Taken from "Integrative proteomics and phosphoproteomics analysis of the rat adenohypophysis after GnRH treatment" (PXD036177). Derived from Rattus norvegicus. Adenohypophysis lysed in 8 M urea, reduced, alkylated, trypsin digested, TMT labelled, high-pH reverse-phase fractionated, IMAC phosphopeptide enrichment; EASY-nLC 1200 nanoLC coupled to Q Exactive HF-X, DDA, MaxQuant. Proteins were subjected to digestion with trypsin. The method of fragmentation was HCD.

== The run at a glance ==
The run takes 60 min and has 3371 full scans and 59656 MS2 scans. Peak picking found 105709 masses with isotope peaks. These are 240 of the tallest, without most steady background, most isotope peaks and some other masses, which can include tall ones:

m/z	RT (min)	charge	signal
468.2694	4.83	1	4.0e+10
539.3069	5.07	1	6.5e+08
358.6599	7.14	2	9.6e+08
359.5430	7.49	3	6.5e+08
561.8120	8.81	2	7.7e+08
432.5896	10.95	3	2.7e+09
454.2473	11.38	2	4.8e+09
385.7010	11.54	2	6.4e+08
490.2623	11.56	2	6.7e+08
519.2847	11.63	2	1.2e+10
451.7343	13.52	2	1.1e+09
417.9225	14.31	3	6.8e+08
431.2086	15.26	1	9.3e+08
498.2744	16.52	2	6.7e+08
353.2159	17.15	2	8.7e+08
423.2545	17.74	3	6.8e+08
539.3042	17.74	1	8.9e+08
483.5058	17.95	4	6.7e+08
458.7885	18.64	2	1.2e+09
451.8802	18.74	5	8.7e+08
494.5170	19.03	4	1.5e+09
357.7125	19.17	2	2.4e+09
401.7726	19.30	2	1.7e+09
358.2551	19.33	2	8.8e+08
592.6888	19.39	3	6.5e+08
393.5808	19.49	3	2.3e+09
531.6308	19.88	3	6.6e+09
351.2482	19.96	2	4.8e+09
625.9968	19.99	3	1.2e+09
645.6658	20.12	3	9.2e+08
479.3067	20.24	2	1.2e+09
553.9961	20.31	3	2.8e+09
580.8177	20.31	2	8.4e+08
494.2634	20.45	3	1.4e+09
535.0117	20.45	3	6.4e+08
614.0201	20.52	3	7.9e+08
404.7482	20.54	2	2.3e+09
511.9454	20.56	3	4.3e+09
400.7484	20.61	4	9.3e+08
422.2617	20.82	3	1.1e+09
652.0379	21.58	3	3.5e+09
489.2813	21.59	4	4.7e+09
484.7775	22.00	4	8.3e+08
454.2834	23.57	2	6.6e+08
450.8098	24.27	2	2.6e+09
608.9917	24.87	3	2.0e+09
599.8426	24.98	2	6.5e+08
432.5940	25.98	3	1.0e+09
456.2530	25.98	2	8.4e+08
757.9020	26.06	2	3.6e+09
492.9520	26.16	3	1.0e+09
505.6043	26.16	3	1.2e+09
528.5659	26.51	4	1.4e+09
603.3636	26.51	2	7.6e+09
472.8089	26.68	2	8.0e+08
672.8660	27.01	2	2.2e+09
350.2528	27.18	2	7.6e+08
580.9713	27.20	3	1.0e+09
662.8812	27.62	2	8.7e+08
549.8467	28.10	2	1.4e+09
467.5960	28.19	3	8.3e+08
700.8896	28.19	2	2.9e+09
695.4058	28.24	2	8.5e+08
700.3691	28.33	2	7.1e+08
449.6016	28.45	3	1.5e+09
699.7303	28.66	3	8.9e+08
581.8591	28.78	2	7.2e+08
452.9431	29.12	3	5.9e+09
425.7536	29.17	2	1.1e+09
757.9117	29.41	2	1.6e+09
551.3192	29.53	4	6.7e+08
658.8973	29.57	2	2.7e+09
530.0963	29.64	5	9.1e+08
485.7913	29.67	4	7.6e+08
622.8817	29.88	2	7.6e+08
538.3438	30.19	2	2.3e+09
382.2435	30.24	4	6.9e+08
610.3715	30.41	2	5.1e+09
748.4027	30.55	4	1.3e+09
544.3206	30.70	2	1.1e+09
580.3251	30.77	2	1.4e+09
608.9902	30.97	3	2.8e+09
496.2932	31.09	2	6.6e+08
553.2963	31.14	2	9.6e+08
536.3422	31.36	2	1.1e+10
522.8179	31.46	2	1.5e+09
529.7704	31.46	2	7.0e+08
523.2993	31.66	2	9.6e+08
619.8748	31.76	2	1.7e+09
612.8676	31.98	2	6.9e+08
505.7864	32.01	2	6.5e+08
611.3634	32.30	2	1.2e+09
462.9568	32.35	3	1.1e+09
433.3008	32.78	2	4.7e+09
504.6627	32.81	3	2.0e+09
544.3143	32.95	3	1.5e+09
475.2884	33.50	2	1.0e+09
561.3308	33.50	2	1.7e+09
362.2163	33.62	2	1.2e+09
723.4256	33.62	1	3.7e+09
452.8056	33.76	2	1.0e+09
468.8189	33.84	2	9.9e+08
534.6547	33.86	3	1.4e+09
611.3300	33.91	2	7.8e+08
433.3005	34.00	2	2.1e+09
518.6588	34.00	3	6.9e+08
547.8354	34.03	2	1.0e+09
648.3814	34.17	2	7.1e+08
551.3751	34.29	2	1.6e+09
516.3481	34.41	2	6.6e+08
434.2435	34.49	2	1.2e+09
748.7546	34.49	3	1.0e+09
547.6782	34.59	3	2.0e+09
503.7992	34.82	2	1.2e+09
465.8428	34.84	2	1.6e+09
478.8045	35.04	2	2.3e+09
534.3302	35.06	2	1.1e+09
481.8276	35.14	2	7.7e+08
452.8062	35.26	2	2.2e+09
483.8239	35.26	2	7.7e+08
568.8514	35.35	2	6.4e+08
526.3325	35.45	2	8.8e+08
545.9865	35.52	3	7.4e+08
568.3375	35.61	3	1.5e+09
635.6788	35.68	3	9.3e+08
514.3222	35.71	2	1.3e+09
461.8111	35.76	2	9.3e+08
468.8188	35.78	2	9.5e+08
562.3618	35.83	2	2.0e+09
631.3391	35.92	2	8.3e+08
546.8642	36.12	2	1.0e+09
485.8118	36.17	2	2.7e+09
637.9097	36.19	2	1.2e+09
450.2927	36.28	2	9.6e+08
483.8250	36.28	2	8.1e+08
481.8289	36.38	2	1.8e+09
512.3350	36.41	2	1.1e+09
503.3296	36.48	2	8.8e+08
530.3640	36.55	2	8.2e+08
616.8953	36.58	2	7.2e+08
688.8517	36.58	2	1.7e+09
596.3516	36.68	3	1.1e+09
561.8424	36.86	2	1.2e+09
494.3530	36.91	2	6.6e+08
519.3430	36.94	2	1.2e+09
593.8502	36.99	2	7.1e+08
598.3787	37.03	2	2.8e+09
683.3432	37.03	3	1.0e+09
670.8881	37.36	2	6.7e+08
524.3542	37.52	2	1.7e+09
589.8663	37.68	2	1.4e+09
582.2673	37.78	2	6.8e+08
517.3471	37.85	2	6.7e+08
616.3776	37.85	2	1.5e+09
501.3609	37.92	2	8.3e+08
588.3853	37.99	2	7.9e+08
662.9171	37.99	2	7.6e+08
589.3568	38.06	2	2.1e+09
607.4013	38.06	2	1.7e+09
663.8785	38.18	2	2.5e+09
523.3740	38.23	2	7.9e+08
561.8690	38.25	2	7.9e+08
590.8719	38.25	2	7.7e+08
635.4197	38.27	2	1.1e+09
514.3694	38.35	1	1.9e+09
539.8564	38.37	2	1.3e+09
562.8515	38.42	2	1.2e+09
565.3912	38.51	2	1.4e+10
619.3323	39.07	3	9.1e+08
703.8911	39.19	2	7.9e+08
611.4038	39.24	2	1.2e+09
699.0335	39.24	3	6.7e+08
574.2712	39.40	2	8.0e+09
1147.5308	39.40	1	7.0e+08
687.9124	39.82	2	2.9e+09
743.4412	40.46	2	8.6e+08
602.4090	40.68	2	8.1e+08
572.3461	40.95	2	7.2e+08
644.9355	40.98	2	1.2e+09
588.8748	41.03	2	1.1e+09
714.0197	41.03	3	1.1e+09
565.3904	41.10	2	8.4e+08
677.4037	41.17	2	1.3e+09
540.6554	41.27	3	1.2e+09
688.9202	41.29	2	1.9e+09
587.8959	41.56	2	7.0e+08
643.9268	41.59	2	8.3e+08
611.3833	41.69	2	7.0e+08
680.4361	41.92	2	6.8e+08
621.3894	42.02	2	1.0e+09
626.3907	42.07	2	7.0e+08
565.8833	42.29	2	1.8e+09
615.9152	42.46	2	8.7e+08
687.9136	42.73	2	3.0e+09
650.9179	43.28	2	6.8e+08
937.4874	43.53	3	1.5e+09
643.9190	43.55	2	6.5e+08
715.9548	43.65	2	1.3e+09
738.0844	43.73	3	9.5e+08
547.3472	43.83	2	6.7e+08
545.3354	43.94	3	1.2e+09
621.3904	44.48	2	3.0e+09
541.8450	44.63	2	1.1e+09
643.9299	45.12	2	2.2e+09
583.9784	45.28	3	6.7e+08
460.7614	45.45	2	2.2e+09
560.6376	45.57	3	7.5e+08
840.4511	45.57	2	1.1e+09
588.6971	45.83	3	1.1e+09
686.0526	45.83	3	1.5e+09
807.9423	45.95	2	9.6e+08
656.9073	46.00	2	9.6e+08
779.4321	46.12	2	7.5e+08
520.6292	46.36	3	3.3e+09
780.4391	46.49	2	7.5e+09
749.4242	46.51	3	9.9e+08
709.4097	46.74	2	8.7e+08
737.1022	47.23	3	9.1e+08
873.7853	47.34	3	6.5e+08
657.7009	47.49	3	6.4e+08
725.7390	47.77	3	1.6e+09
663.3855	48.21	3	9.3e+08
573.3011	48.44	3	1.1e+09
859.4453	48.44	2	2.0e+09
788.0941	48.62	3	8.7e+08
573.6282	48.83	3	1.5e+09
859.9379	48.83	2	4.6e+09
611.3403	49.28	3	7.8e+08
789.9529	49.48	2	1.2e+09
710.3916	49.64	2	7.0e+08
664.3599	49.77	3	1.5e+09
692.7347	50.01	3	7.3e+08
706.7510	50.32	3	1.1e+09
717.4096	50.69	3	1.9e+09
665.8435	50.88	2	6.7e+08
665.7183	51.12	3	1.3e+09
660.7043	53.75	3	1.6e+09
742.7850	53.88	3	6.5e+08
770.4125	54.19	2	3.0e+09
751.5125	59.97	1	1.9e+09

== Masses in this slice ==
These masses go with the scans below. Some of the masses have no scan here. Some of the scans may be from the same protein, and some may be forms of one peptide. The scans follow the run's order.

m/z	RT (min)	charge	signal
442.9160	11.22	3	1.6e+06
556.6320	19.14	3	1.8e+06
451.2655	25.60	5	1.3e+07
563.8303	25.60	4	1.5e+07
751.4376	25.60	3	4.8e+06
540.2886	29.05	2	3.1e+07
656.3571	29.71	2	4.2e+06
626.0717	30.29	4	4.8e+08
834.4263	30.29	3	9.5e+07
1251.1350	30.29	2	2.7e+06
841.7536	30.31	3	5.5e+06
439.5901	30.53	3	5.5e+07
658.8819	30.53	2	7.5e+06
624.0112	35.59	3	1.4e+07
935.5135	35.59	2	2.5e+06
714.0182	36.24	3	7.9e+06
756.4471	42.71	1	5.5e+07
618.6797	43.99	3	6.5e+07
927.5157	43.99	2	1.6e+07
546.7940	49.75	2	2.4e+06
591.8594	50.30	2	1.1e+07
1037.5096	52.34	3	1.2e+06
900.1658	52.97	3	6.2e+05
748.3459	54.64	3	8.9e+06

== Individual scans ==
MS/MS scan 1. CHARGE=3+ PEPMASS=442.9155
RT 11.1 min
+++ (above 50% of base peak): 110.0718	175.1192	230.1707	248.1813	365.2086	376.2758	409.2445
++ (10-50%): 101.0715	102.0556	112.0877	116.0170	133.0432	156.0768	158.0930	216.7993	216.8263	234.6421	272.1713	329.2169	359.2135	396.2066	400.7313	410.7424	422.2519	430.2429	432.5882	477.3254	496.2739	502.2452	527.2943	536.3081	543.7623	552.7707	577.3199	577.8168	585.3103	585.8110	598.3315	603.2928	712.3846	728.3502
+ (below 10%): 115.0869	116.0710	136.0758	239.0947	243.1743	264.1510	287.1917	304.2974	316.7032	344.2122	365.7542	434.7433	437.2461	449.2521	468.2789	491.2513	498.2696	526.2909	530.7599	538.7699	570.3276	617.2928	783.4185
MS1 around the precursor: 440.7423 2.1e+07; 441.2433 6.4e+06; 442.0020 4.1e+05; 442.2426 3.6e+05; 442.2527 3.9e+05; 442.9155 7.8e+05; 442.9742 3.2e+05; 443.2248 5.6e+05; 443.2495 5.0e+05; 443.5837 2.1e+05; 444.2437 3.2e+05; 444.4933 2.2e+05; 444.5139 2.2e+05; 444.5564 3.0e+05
Fragment assignments:
102.0556  immonium E
112.0877  immonium R-NH3
158.0930  y1-NH3
175.1192  y1
230.1707  cleaved tag
243.1743  b2²⁺
264.1510  y5²⁺
365.2086  b4²⁺
400.7313  b5²⁺
430.2429  y4
449.2521  b6²⁺
526.2909  b8²⁺
527.2943  y5
598.3315  y6
712.3846  b4-NH3
783.4185  b5-NH3
Putative IDs:
* [+229.1629]-VREDAPPGTR	99%

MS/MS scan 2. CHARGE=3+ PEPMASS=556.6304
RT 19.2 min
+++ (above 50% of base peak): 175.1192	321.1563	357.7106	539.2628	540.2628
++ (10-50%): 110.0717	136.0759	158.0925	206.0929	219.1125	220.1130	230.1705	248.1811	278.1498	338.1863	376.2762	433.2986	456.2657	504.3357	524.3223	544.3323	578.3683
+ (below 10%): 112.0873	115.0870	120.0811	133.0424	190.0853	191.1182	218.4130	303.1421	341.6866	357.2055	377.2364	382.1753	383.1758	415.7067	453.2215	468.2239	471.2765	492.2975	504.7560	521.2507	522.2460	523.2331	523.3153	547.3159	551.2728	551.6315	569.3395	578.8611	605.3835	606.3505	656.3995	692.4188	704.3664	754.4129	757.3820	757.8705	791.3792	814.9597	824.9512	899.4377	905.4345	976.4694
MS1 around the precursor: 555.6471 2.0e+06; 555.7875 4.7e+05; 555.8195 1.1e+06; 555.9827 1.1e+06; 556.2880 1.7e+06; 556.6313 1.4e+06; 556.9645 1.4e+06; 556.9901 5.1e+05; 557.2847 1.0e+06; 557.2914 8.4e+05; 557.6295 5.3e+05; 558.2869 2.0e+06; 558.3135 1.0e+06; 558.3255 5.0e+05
Fragment assignments:
133.0424  immonium C(cam)
230.1705  cleaved tag
376.2762  y1
433.2986  y2
504.3357  y3
544.3323  b4
605.3835  y4
692.4188  y5
704.3664  b5
791.3792  b6
905.4345  b8
976.4694  b9
Putative IDs:
* [+229.1629]-GGSLC[+57.0215]SGGASTAGK[+229.1629]	90%

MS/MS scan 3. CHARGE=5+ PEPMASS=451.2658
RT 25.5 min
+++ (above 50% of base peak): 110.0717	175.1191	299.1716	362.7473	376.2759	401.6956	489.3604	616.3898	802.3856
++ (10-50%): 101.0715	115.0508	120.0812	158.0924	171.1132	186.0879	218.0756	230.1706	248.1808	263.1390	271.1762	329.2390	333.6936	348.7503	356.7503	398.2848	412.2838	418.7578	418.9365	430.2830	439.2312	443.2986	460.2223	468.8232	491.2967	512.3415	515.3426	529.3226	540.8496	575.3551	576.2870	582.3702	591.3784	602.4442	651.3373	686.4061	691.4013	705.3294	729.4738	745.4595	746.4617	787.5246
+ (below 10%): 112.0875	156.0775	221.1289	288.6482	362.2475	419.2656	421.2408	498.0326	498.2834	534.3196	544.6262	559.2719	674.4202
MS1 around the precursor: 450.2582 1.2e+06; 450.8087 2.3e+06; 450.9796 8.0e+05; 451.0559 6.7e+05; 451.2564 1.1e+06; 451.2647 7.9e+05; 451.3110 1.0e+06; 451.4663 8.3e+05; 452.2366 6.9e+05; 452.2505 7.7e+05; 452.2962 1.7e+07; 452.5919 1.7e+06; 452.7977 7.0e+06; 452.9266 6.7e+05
Fragment assignments:
110.0717  immonium H
112.0875  immonium R-NH3
158.0924  y1-NH3
175.1191  y1
230.1706  cleaved tag
288.6482  y4²⁺
362.7473  b2²⁺
401.6956  y6²⁺
412.2838  b3²⁺
439.2312  y3
468.8232  b4²⁺
512.3415  b5²⁺
540.8496  b6²⁺
576.2870  y4
582.3702  b7-H2O²⁺
591.3784  b7²⁺
705.3294  y5
802.3856  y6
Putative IDs:
* [+229.1629]-K[+229.1629]HVLSGTLGVPEHTYR	99%

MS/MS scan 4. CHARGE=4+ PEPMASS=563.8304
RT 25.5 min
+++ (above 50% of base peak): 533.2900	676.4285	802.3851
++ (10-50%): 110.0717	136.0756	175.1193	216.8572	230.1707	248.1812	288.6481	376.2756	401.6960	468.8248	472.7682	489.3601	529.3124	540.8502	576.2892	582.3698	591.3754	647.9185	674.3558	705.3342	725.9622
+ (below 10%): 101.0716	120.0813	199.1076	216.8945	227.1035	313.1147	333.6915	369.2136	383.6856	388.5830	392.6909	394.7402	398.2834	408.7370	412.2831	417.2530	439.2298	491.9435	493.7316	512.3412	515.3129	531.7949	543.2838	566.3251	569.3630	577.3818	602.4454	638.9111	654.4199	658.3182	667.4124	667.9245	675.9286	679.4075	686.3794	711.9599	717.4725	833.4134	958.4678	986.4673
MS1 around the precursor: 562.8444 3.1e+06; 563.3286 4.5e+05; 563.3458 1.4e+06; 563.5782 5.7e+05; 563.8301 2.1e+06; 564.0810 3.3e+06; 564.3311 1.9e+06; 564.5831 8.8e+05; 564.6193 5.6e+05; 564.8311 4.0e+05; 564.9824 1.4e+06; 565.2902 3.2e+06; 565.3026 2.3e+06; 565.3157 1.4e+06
Same neutral mass as scan 3, in a different charge state and at about the same time. The peaks in common include that scan's b7²⁺, y1, y3, y4, y4²⁺, y5, y6 and y6²⁺.
Fragment assignments:
110.0717  immonium H
136.0756  immonium Y
175.1193  y1
199.1076  int PE-CO
227.1035  int PE
230.1707  cleaved tag
288.6481  y4²⁺
392.6909  y6-H2O²⁺
401.6960  y6²⁺
412.2831  b3²⁺
439.2298  y3
468.8248  b4²⁺
512.3412  b5²⁺
540.8502  b6²⁺
576.2892  y4
582.3698  b7-H2O²⁺
591.3754  b7²⁺
638.9111  b8-H2O²⁺
647.9185  b8²⁺
676.4285  b9²⁺
705.3342  y5
725.9622  b10²⁺
802.3851  y6
958.4678  y8
Putative IDs:
* [+229.1629]-K[+229.1629]HVLSGTLGVPEHTYR	99%

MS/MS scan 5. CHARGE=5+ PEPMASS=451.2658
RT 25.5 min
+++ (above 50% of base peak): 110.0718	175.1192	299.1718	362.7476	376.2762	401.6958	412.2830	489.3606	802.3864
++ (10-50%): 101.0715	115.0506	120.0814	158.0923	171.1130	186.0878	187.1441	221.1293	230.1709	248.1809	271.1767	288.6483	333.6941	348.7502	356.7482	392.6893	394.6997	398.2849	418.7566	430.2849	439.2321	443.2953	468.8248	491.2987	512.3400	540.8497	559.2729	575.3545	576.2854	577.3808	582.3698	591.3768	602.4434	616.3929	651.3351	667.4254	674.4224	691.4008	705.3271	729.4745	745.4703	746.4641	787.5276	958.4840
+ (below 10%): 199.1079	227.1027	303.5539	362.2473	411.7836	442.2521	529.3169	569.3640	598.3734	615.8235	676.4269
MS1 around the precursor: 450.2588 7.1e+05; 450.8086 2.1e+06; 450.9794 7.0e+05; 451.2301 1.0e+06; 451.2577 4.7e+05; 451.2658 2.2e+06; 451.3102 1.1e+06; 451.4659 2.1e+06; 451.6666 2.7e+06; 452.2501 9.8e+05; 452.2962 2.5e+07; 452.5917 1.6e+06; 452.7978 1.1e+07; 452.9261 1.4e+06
Same precursor as scan 3 and at about the same time. Recurring here: scan 3's b7²⁺, y1, y3, y4, y4²⁺, y5, y6 and y6²⁺.
Fragment assignments:
110.0718  immonium H
158.0923  y1-NH3
171.1130  int LG
175.1192  y1
199.1079  int PE-CO
227.1027  int PE
230.1709  cleaved tag
288.6483  y4²⁺
362.7476  b2²⁺
392.6893  y6-H2O²⁺
401.6958  y6²⁺
412.2830  b3²⁺
439.2321  y3
468.8248  b4²⁺
512.3400  b5²⁺
540.8497  b6²⁺
576.2854  y4
582.3698  b7-H2O²⁺
591.3768  b7²⁺
667.4254  b9-H2O²⁺
676.4269  b9²⁺
705.3271  y5
802.3864  y6
958.4840  y8
Putative IDs:
* [+229.1629]-K[+229.1629]HVLSGTLGVPEHTYR	99%

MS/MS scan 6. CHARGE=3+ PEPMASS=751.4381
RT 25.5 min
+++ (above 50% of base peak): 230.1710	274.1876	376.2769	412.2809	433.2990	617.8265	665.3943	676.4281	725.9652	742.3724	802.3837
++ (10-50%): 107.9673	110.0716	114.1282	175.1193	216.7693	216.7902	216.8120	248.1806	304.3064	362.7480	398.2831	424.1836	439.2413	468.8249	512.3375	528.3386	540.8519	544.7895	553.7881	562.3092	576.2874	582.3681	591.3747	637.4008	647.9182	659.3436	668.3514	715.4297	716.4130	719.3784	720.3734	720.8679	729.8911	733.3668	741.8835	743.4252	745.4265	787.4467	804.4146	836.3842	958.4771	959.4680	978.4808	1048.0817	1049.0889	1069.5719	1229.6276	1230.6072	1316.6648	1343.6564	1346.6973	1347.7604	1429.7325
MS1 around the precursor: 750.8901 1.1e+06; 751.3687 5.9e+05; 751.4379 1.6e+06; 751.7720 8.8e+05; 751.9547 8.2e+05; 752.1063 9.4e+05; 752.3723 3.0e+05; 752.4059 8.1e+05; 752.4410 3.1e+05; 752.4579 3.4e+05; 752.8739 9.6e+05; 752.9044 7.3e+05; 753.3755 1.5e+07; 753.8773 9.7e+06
Same neutral mass as scan 4, in a different charge state and at about the same time. Shared peaks include scan 4's b7²⁺, b8²⁺, b9²⁺, b10²⁺, y1, y4, y6 and y8.
Fragment assignments:
110.0716  immonium H
175.1193  y1
230.1710  cleaved tag
362.7480  b2²⁺
412.2809  b3²⁺
468.8249  b4²⁺
512.3375  b5²⁺
540.8519  b6²⁺
576.2874  y4
582.3681  b7-H2O²⁺
591.3747  b7²⁺
647.9182  b8²⁺
676.4281  b9²⁺
725.9652  b10²⁺
745.4265  precursor-H2O³⁺
802.3837  y6
958.4771  y8
1229.6276  y11
1316.6648  y12
1429.7325  y13
Putative IDs:
* [+229.1629]-K[+229.1629]HVLSGTLGVPEHTYR	99%

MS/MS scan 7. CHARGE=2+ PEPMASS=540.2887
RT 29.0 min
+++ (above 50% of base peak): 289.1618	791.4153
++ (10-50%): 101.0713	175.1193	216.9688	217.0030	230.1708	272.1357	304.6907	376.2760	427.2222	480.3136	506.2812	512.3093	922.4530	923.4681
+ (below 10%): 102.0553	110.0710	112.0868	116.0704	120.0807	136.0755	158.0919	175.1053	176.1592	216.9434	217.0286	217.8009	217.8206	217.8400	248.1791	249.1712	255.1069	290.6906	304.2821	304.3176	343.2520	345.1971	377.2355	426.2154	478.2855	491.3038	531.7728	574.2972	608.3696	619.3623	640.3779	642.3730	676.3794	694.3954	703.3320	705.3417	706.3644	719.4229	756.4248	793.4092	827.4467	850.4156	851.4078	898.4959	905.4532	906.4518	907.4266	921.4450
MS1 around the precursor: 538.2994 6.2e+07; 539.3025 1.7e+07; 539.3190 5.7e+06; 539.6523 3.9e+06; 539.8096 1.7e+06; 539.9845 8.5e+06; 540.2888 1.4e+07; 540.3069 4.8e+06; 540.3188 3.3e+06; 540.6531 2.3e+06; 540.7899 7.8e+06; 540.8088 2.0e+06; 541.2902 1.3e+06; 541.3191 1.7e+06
Fragment assignments:
102.0553  immonium E
112.0868  immonium R-NH3
120.0807  immonium F
158.0919  y1-NH3
175.1193  y1
230.1708  cleaved tag
272.1357  y2-NH3
289.1618  y2
377.2355  b1
478.2855  a2
506.2812  b2
531.7728  precursor-NH3²⁺
574.2972  y5
619.3623  b3
676.3794  b4
703.3320  y6
791.4153  b5
905.4532  b6
Putative IDs:
* [+229.1629]-FELGDNR	99%

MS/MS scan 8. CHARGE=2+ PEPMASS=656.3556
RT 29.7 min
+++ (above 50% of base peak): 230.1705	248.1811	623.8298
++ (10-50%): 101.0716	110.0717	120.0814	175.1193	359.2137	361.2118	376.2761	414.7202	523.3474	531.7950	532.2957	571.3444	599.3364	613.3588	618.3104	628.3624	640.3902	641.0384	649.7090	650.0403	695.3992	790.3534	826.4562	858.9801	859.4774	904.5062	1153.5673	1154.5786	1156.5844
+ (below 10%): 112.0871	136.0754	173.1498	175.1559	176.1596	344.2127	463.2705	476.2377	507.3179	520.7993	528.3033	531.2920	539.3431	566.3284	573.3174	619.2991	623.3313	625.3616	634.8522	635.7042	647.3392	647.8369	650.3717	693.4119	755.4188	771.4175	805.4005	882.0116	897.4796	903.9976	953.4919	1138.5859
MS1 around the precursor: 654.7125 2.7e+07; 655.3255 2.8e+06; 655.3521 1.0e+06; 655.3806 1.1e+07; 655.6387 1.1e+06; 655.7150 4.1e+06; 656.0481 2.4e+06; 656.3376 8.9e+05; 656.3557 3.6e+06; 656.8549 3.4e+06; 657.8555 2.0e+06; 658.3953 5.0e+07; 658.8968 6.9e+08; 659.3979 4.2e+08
Fragment assignments:
230.1705  cleaved tag
359.2137  b1
376.2761  y1
507.3179  y2
619.2991  b3
647.8369  precursor-NH3²⁺
693.4119  y4
805.4005  b5
953.4919  y6
Putative IDs:
* [+229.1629]-EMESVMK[+229.1629]	90%

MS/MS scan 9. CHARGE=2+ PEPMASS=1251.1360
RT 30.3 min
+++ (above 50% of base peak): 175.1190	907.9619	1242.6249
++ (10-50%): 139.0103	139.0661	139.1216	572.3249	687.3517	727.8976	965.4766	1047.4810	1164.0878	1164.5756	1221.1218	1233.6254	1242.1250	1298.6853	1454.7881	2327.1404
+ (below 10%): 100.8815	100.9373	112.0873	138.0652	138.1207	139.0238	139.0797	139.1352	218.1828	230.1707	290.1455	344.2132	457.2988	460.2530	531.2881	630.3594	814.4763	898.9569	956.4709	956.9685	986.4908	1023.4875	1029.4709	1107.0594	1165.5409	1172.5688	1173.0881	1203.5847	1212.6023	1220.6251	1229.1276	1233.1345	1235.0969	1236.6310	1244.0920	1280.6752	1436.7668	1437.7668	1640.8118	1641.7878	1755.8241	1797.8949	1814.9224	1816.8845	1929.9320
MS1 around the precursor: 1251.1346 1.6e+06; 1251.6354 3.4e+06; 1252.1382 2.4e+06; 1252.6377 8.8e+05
Fragment assignments:
112.0873  immonium R-NH3
175.1190  y1
230.1707  cleaved tag
290.1455  y2
344.2132  b1
457.2988  b2
460.2530  y4
531.2881  y5
572.3249  b3
630.3594  y6
687.3517  b4
727.8976  y13²⁺
814.4763  y8
898.9569  y17-H2O²⁺
907.9619  y17²⁺
956.4709  y18-H2O²⁺
956.9685  y18-NH3²⁺
965.4766  y18²⁺
1029.4709  b8-H2O
1047.4810  b8
1164.0878  b20²⁺
1203.5847  b9
1242.1250  precursor-H2O²⁺
1242.6249  precursor-NH3²⁺
1280.6752  y12-H2O
1298.6853  y12
1436.7668  y13-H2O
1437.7668  y13-NH3
1454.7881  y13
1797.8949  y17-NH3
1814.9224  y17
1929.9320  y18
2327.1404  b20
Putative IDs:
* [+229.1629]-NIDDGTSDRPYSHALVAGIDR	99%

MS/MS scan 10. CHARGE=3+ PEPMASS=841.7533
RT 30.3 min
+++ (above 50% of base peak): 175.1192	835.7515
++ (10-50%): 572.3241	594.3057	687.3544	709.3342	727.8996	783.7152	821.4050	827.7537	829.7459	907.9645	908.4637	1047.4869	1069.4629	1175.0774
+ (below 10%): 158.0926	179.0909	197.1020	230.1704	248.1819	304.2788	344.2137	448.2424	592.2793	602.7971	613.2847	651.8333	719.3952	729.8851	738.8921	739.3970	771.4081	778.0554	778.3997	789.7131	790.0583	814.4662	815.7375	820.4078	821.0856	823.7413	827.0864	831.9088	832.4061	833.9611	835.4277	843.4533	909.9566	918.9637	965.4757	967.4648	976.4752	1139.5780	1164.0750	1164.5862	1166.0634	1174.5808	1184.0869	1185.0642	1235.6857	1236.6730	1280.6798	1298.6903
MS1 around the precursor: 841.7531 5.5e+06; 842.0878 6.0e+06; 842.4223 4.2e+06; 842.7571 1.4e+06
Fragment assignments:
158.0926  y1-NH3
175.1192  y1
230.1704  cleaved tag
344.2137  b1
594.3057  b3
613.2847  b9²⁺
709.3342  b4
727.8996  y13²⁺
820.4078  y15-NH3²⁺
835.7515  precursor-H2O³⁺
907.9645  y17²⁺
908.4637  y17²⁺ M+1
965.4757  y18²⁺
1069.4629  b8
1166.0634  b20-H2O²⁺
1175.0774  b20²⁺
1280.6798  y12-H2O
1298.6903  y12
Putative IDs:
* [+229.1629]-NIDDGTSDRPYSHALVAGIDR with a sodium ion in place of a proton (+21.982 Da) (unlocalised)	40%

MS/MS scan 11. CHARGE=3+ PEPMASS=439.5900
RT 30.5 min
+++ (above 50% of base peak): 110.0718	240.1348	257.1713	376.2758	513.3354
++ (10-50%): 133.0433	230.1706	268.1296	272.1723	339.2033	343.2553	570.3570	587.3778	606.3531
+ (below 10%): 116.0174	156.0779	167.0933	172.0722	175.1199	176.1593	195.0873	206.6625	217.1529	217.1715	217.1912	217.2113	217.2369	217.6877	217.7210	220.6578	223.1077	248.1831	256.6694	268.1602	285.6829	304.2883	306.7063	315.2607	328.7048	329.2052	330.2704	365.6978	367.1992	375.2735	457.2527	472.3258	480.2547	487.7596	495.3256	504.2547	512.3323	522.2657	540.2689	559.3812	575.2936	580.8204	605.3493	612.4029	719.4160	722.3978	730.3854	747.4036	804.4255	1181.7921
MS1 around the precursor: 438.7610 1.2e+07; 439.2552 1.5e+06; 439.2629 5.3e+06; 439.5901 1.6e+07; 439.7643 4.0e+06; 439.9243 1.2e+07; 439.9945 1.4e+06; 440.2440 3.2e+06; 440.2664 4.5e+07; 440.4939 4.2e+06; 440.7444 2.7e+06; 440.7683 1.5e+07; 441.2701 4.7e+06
Fragment assignments:
110.0718  immonium H
133.0433  immonium C(cam)
167.0933  int GH-CO
195.0873  int GH
230.1706  cleaved tag
257.1713  y2²⁺
285.6829  y3²⁺
315.2607  a1
343.2553  b1
365.6978  y4²⁺
376.2758  y1
487.7596  y6²⁺
495.3256  y2-H2O
513.3354  y2
559.3812  a3
570.3570  y3
587.3778  b3
719.4160  a4
730.3854  y4
747.4036  b4
804.4255  b5
Putative IDs:
* [+229.1629]-LPFC[+57.0215]GHK[+229.1629]	99%

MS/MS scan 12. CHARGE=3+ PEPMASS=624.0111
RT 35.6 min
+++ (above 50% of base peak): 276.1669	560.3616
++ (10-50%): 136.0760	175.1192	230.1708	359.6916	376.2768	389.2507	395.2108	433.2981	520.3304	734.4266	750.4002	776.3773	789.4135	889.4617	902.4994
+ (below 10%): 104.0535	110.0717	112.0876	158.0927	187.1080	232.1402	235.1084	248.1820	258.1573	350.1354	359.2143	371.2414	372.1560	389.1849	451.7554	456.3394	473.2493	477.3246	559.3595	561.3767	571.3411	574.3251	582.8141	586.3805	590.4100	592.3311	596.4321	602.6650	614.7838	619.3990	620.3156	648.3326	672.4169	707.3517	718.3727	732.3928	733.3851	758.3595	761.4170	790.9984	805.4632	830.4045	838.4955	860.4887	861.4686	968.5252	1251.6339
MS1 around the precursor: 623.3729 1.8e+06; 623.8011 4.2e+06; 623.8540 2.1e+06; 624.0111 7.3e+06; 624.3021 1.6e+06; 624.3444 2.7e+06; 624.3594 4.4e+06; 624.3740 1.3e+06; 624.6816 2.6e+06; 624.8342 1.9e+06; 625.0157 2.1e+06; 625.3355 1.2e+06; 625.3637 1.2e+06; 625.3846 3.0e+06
Fragment assignments:
104.0535  immonium M
136.0760  immonium Y
230.1708  cleaved tag
350.1354  int YAD
376.2768  y1
433.2981  y2
520.3304  y3
571.3411  b3
619.3990  y4
718.3727  b4
734.4266  y5
761.4170  a5
789.4135  b5
805.4632  y6
838.4955  b6-CH4SO
902.4994  b6
968.5252  y7
1251.6339  b9
Putative IDs:
* [+229.1629]-VQNM[+15.9949]ALYADVSGK[+229.1629]	99%

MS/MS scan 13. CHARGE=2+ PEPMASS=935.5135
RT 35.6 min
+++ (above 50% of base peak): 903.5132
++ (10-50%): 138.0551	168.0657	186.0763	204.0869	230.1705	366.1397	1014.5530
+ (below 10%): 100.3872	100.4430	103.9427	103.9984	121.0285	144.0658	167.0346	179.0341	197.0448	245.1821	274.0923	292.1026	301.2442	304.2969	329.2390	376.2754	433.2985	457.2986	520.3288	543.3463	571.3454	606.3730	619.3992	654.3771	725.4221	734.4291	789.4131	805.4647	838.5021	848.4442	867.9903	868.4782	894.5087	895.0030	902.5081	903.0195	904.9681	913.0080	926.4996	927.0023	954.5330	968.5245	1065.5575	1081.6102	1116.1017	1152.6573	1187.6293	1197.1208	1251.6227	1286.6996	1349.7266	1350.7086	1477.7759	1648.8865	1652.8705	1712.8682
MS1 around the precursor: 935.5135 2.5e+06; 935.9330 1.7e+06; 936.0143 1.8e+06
Same neutral mass as scan 12, at another charge and at about the same time. Recurring here: that scan's b9, y1, y2, y3, y4, y5, y6 and y7.
Fragment assignments:
230.1705  cleaved tag
301.2442  a1
329.2390  b1
376.2754  y1
433.2985  y2
457.2986  b2
520.3288  y3
543.3463  a3
571.3454  b3
619.3992  y4
654.3771  b4-CH4SO
734.4291  y5
789.4131  b5
805.4647  y6
838.5021  b6-CH4SO
902.5081  b6
903.5132  precursor-CH4SO²⁺
926.4996  precursor-H2O²⁺
927.0023  precursor-NH3²⁺
968.5245  y7
1065.5575  b7
1081.6102  y8
1152.6573  y9
1187.6293  b9-CH4SO
1251.6227  b9
1286.6996  b10-CH4SO
1349.7266  y11-CH4SO
1350.7086  b10
Putative IDs:
* [+229.1629]-VQNM[+15.9949]ALYADVSGK[+229.1629]	99%

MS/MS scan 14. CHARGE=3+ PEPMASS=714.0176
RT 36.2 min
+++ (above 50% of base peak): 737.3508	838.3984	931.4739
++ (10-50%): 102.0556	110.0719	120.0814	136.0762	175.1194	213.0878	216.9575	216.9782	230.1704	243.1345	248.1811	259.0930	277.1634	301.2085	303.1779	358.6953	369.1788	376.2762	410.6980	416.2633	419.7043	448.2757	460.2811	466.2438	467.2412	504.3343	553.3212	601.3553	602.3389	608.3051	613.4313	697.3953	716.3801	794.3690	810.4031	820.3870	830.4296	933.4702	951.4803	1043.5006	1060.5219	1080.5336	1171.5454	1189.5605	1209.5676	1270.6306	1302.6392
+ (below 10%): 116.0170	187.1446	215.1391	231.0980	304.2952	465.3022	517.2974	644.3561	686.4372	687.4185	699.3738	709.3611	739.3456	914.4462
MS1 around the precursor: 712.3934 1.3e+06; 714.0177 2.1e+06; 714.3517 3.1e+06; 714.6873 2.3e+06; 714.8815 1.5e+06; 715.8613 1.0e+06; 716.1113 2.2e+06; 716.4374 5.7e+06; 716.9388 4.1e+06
Fragment assignments:
102.0556  immonium E
110.0719  immonium H
120.0814  immonium F
136.0762  immonium Y
175.1194  y1
187.1446  int TL-CO
213.0878  int ET-H2O
215.1391  int TL
230.1704  cleaved tag
231.0980  int ET
243.1345  int LE
259.0930  int EE
277.1634  y4²⁺
301.2085  b1
303.1779  y2
358.6953  y5²⁺
416.2633  y3
448.2757  b2
466.2438  y7²⁺
553.3212  y4
608.3051  b3
716.3801  y5
737.3508  b4
810.4031  a5
820.3870  b5-H2O
830.4296  y6
838.3984  b5
914.4462  y7-NH3
931.4739  y7
933.4702  b6-H2O
951.4803  b6
1043.5006  y8-NH3
1060.5219  y8
1080.5336  b7
1171.5454  y9-H2O
1189.5605  y9
1209.5676  b8
1302.6392  y10
Putative IDs:
* [+229.1629]-AFC[+57.0215]ETLEETNYHLQR	99%

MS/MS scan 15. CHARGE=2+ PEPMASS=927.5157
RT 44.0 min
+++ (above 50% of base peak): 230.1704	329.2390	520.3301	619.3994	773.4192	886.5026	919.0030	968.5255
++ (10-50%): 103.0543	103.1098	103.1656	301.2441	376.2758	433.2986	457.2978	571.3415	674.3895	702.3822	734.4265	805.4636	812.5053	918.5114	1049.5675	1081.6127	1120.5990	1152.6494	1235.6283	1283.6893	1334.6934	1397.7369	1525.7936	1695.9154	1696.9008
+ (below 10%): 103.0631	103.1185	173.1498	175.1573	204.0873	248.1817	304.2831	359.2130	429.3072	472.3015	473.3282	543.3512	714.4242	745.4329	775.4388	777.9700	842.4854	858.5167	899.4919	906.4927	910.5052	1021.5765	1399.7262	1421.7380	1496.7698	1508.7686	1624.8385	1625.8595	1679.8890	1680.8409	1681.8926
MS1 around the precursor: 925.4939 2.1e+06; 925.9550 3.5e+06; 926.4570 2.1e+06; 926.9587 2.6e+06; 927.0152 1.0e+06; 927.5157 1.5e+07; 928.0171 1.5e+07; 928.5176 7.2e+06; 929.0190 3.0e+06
Against scan 12, this peptide measures about 15.99 Da lighter. Recurring here: scan 12's b3, y1, y2, y3, y4, y5, y6 and y7. Moved by the same mass: that scan's b4 to 702.3822, b5 to 773.4192, b6 to 886.5026, b9 to 1235.6283.
Fragment assignments:
230.1704  cleaved tag
301.2441  a1
329.2390  b1
376.2758  y1
429.3072  a2
433.2986  y2
457.2978  b2
520.3301  y3
543.3512  a3
571.3415  b3
619.3994  y4
674.3895  a4
702.3822  b4
734.4265  y5
773.4192  b5
805.4636  y6
886.5026  b6
918.5114  precursor-H2O²⁺
919.0030  precursor-NH3²⁺
968.5255  y7
1021.5765  a7
1049.5675  b7
1081.6127  y8
1120.5990  b8
1152.6494  y9
1235.6283  b9
1283.6893  y10
1334.6934  b10
1397.7369  y11
1421.7380  b11
1508.7686  y12-NH3
1525.7936  y12
Putative IDs:
* [+229.1629]-VQNMALYADVSGK[+229.1629]	99%

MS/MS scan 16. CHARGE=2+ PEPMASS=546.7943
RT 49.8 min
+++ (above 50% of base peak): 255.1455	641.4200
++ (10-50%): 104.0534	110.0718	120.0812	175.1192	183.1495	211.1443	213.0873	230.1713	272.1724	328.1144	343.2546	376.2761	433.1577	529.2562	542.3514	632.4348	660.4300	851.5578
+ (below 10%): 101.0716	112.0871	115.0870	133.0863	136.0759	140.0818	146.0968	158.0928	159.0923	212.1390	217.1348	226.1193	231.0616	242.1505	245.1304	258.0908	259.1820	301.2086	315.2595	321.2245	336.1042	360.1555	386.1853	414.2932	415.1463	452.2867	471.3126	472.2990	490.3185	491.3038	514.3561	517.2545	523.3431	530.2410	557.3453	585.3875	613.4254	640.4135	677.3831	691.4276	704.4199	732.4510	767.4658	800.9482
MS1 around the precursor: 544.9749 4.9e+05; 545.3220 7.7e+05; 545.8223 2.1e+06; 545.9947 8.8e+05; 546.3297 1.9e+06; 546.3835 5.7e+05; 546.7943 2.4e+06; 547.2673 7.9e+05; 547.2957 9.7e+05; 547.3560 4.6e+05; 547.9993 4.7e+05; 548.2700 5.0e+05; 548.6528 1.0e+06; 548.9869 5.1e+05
Fragment assignments:
120.0812  immonium F
230.1713  cleaved tag
315.2595  a1
336.1042  y3
343.2546  b1
415.1463  y4-H2O
433.1577  y4
490.3185  b2
632.4348  a4
660.4300  b4
Putative IDs:
* [+229.1629]-LFGLPN[+0.9840]DS	40%

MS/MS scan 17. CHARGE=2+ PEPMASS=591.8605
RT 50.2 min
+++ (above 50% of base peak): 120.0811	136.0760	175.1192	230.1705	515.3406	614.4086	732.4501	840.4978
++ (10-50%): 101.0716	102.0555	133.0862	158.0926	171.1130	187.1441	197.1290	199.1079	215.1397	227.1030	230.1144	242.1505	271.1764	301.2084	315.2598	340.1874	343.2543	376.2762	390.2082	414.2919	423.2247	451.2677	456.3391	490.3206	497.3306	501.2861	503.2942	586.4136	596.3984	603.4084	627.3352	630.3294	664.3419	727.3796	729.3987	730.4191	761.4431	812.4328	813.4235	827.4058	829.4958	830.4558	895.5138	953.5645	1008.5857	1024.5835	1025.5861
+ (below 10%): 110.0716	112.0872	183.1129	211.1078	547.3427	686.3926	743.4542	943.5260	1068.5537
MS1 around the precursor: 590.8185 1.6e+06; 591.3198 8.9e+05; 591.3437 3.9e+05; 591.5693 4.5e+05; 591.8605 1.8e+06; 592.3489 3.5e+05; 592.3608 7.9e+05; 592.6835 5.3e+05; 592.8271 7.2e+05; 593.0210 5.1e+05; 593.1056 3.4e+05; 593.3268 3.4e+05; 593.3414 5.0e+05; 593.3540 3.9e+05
Fragment assignments:
102.0555  immonium E
112.0872  immonium R-NH3
120.0811  immonium F
136.0760  immonium Y
158.0926  y1-NH3
175.1192  y1
230.1705  cleaved tag
271.1764  y2-NH3
315.2598  a1
343.2543  b1
451.2677  y3
456.3391  b2
603.4084  b3
727.3796  y5
732.4501  b4
895.5138  b5
Putative IDs:
* [+229.1629]-LLFEYLR	99%
Likely co-fragmented peptide: [+229.1629]-GVDEVTIVNILTNR [z=3] - y3 390.2082, b3 501.2861, y4 503.2942, b4 630.3294, b5 729.3987, y6 730.4191, y7 829.4958, b7 943.5260

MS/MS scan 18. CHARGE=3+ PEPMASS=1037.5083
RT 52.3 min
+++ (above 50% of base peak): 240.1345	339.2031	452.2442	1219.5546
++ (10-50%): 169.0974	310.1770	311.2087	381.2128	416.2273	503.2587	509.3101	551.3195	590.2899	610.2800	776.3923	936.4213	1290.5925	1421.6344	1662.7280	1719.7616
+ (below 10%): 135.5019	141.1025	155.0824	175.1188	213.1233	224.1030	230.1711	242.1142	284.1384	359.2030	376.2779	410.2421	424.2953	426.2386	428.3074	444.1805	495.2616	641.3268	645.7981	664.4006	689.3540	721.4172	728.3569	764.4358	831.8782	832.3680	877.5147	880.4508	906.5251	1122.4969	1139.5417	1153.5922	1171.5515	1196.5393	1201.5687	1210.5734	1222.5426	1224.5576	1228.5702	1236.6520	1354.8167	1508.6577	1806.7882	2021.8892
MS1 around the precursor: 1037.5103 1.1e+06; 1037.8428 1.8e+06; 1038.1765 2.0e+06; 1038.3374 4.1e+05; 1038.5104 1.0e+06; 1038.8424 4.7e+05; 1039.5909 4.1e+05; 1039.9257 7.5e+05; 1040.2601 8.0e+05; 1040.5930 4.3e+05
Fragment assignments:
141.1025  int PA-CO
155.0824  int GP
169.0974  int PA
175.1188  y1
213.1233  b2
224.1030  int GPS-H2O
240.1345  int PAA
242.1142  int GPS
284.1384  int PW
310.1770  b3
339.2031  int VPAA
359.2030  y3
381.2128  b4
416.2273  y4
452.2442  b5
503.2587  y5
509.3101  int PAAVLG
551.3195  b6
590.2899  y6
610.2800  y11²⁺
645.7981  y12²⁺
664.4006  b7
689.3540  y7
721.4172  b8
776.3923  y8
831.8782  y16²⁺
936.4213  y9
1122.4969  y10
1219.5546  y11
1290.5925  y12
1421.6344  y13
1508.6577  y14
1662.7280  y16
1719.7616  y17
1806.7882  y18
2021.8892  y20
Putative IDs:
* [+42.0106]-AVPAAVLGPSALSQSGPGSMAPWC[+57.0215]SVSSGPSR	99%

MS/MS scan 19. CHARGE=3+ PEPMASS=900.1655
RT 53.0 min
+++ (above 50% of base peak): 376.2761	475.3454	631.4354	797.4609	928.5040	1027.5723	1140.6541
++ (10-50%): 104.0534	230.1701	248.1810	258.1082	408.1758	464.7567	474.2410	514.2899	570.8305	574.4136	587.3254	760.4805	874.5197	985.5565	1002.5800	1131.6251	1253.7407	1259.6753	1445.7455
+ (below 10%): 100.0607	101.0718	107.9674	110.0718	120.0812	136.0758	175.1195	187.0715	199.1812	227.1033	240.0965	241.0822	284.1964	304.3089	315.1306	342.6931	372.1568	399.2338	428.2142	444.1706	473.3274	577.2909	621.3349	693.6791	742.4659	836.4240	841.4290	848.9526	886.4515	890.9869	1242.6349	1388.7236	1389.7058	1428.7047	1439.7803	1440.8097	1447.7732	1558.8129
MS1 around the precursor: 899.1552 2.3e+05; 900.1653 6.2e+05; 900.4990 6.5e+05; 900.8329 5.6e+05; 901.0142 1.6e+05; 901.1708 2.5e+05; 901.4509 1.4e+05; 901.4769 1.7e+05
Fragment assignments:
101.0718  immonium Q
104.0534  immonium M
187.0715  int GE
230.1701  cleaved tag
240.0965  int EQ-H2O
258.1082  int EQ
284.1964  int IIG
315.1306  int GEQ
376.2761  y1
428.2142  int IGEQ
444.1706  int GEQE
474.2410  b2
475.3454  y2
574.4136  y3
587.3254  b3
621.3349  y9-H2O²⁺
631.4354  y4
742.4659  y5-H2O
760.4805  y5
797.4609  b5
874.5197  y6
928.5040  b6
985.5565  y7-NH3
1002.5800  y7
1027.5723  b7
1131.6251  y8
1140.6541  b8
1253.7407  b9
1259.6753  y9
1388.7236  y10
1445.7455  y11
Putative IDs:
* [+229.1629]-EDIPLMVIIGEQEQNEGVVK[+229.1629]	99%

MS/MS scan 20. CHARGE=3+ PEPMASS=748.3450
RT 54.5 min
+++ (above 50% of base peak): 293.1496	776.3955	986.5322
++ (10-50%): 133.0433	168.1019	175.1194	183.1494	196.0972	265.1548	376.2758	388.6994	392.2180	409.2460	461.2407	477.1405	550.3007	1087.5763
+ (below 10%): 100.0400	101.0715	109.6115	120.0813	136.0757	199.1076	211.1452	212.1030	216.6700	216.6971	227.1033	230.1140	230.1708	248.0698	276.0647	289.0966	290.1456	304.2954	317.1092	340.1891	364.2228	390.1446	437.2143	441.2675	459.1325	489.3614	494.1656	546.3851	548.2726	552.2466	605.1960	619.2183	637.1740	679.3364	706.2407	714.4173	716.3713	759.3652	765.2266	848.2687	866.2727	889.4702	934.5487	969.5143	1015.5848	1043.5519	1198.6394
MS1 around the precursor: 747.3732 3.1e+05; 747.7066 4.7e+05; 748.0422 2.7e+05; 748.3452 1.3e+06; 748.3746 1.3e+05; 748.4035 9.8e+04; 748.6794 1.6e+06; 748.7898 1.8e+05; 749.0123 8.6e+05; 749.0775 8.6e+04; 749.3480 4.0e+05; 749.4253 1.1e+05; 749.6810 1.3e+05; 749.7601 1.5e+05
Fragment assignments: none made
Putative IDs: unknown

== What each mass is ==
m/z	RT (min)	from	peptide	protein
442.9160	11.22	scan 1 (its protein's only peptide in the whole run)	[+229.1629]-VREDAPPGTR	Pcdhgc3 (rests on one peptide)
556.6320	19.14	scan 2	[+229.1629]-GGSLC[+57.0215]SGGASTAGK[+229.1629]	Ubr3
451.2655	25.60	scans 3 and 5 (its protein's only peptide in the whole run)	[+229.1629]-K[+229.1629]HVLSGTLGVPEHTYR	Thy1 (rests on one peptide)
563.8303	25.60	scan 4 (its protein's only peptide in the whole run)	[+229.1629]-K[+229.1629]HVLSGTLGVPEHTYR	Thy1 (rests on one peptide)
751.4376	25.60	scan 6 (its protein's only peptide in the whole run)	[+229.1629]-K[+229.1629]HVLSGTLGVPEHTYR	Thy1 (rests on one peptide)
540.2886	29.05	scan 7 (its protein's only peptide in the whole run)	[+229.1629]-FELGDNR	Protein kinase domain-containing protein (A0ABK0LRM0) (rests on one peptide)
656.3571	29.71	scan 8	[+229.1629]-EMESVMK[+229.1629]	Ubr3
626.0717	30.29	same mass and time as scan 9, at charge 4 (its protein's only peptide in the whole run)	[+229.1629]-NIDDGTSDRPYSHALVAGIDR	Rpl27 (rests on one peptide)
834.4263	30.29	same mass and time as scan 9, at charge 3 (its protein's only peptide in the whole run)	[+229.1629]-NIDDGTSDRPYSHALVAGIDR	Rpl27 (rests on one peptide)
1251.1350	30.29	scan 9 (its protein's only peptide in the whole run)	[+229.1629]-NIDDGTSDRPYSHALVAGIDR	Rpl27 (rests on one peptide)
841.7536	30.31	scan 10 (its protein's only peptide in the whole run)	[+229.1629]-NIDDGTSDRPYSHALVAGIDR, carrying a sodium ion in place of a proton (+21.982 Da) at an undetermined site (only a guess)	Rpl27, if the peptide is right (rests on one peptide)
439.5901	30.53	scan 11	[+229.1629]-LPFC[+57.0215]GHK[+229.1629]	Wipi2
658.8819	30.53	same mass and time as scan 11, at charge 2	[+229.1629]-LPFC[+57.0215]GHK[+229.1629]	Wipi2
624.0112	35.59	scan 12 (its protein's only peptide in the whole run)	[+229.1629]-VQNM[+15.9949]ALYADVSGK[+229.1629]	Ssr4 (rests on one peptide)
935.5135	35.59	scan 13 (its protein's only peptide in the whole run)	[+229.1629]-VQNM[+15.9949]ALYADVSGK[+229.1629]	Ssr4 (rests on one peptide)
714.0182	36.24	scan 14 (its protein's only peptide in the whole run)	[+229.1629]-AFC[+57.0215]ETLEETNYHLQR	Snx16 (rests on one peptide)
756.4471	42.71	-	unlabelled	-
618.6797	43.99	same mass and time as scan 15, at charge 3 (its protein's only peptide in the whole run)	[+229.1629]-VQNMALYADVSGK[+229.1629]	Ssr4 (rests on one peptide)
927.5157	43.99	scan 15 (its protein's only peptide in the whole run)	[+229.1629]-VQNMALYADVSGK[+229.1629]	Ssr4 (rests on one peptide)
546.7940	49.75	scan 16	[+229.1629]-LFGLPN[+0.9840]DS (only a guess)	Thoc3, if the peptide is right
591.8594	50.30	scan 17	[+229.1629]-LLFEYLR	Hars2
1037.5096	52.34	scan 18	[+42.0106]-AVPAAVLGPSALSQSGPGSMAPWC[+57.0215]SVSSGPSR	Thoc3
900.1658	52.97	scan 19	[+229.1629]-EDIPLMVIIGEQEQNEGVVK[+229.1629]	Hars2
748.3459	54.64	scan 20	unlabelled	-

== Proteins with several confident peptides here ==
- Scans 2 and 8: 2 peptides of E3 ubiquitin-protein ligase (Ubr3, D4A7F0). These scans cover residues 1415-1421 and 1464-1477 of its 1886 residues.
- Scans 17 and 19: 2 peptides of histidine--tRNA ligase (Hars2, F1M9C9). These scans cover residues 306-312 and 460-479 of its 507 residues.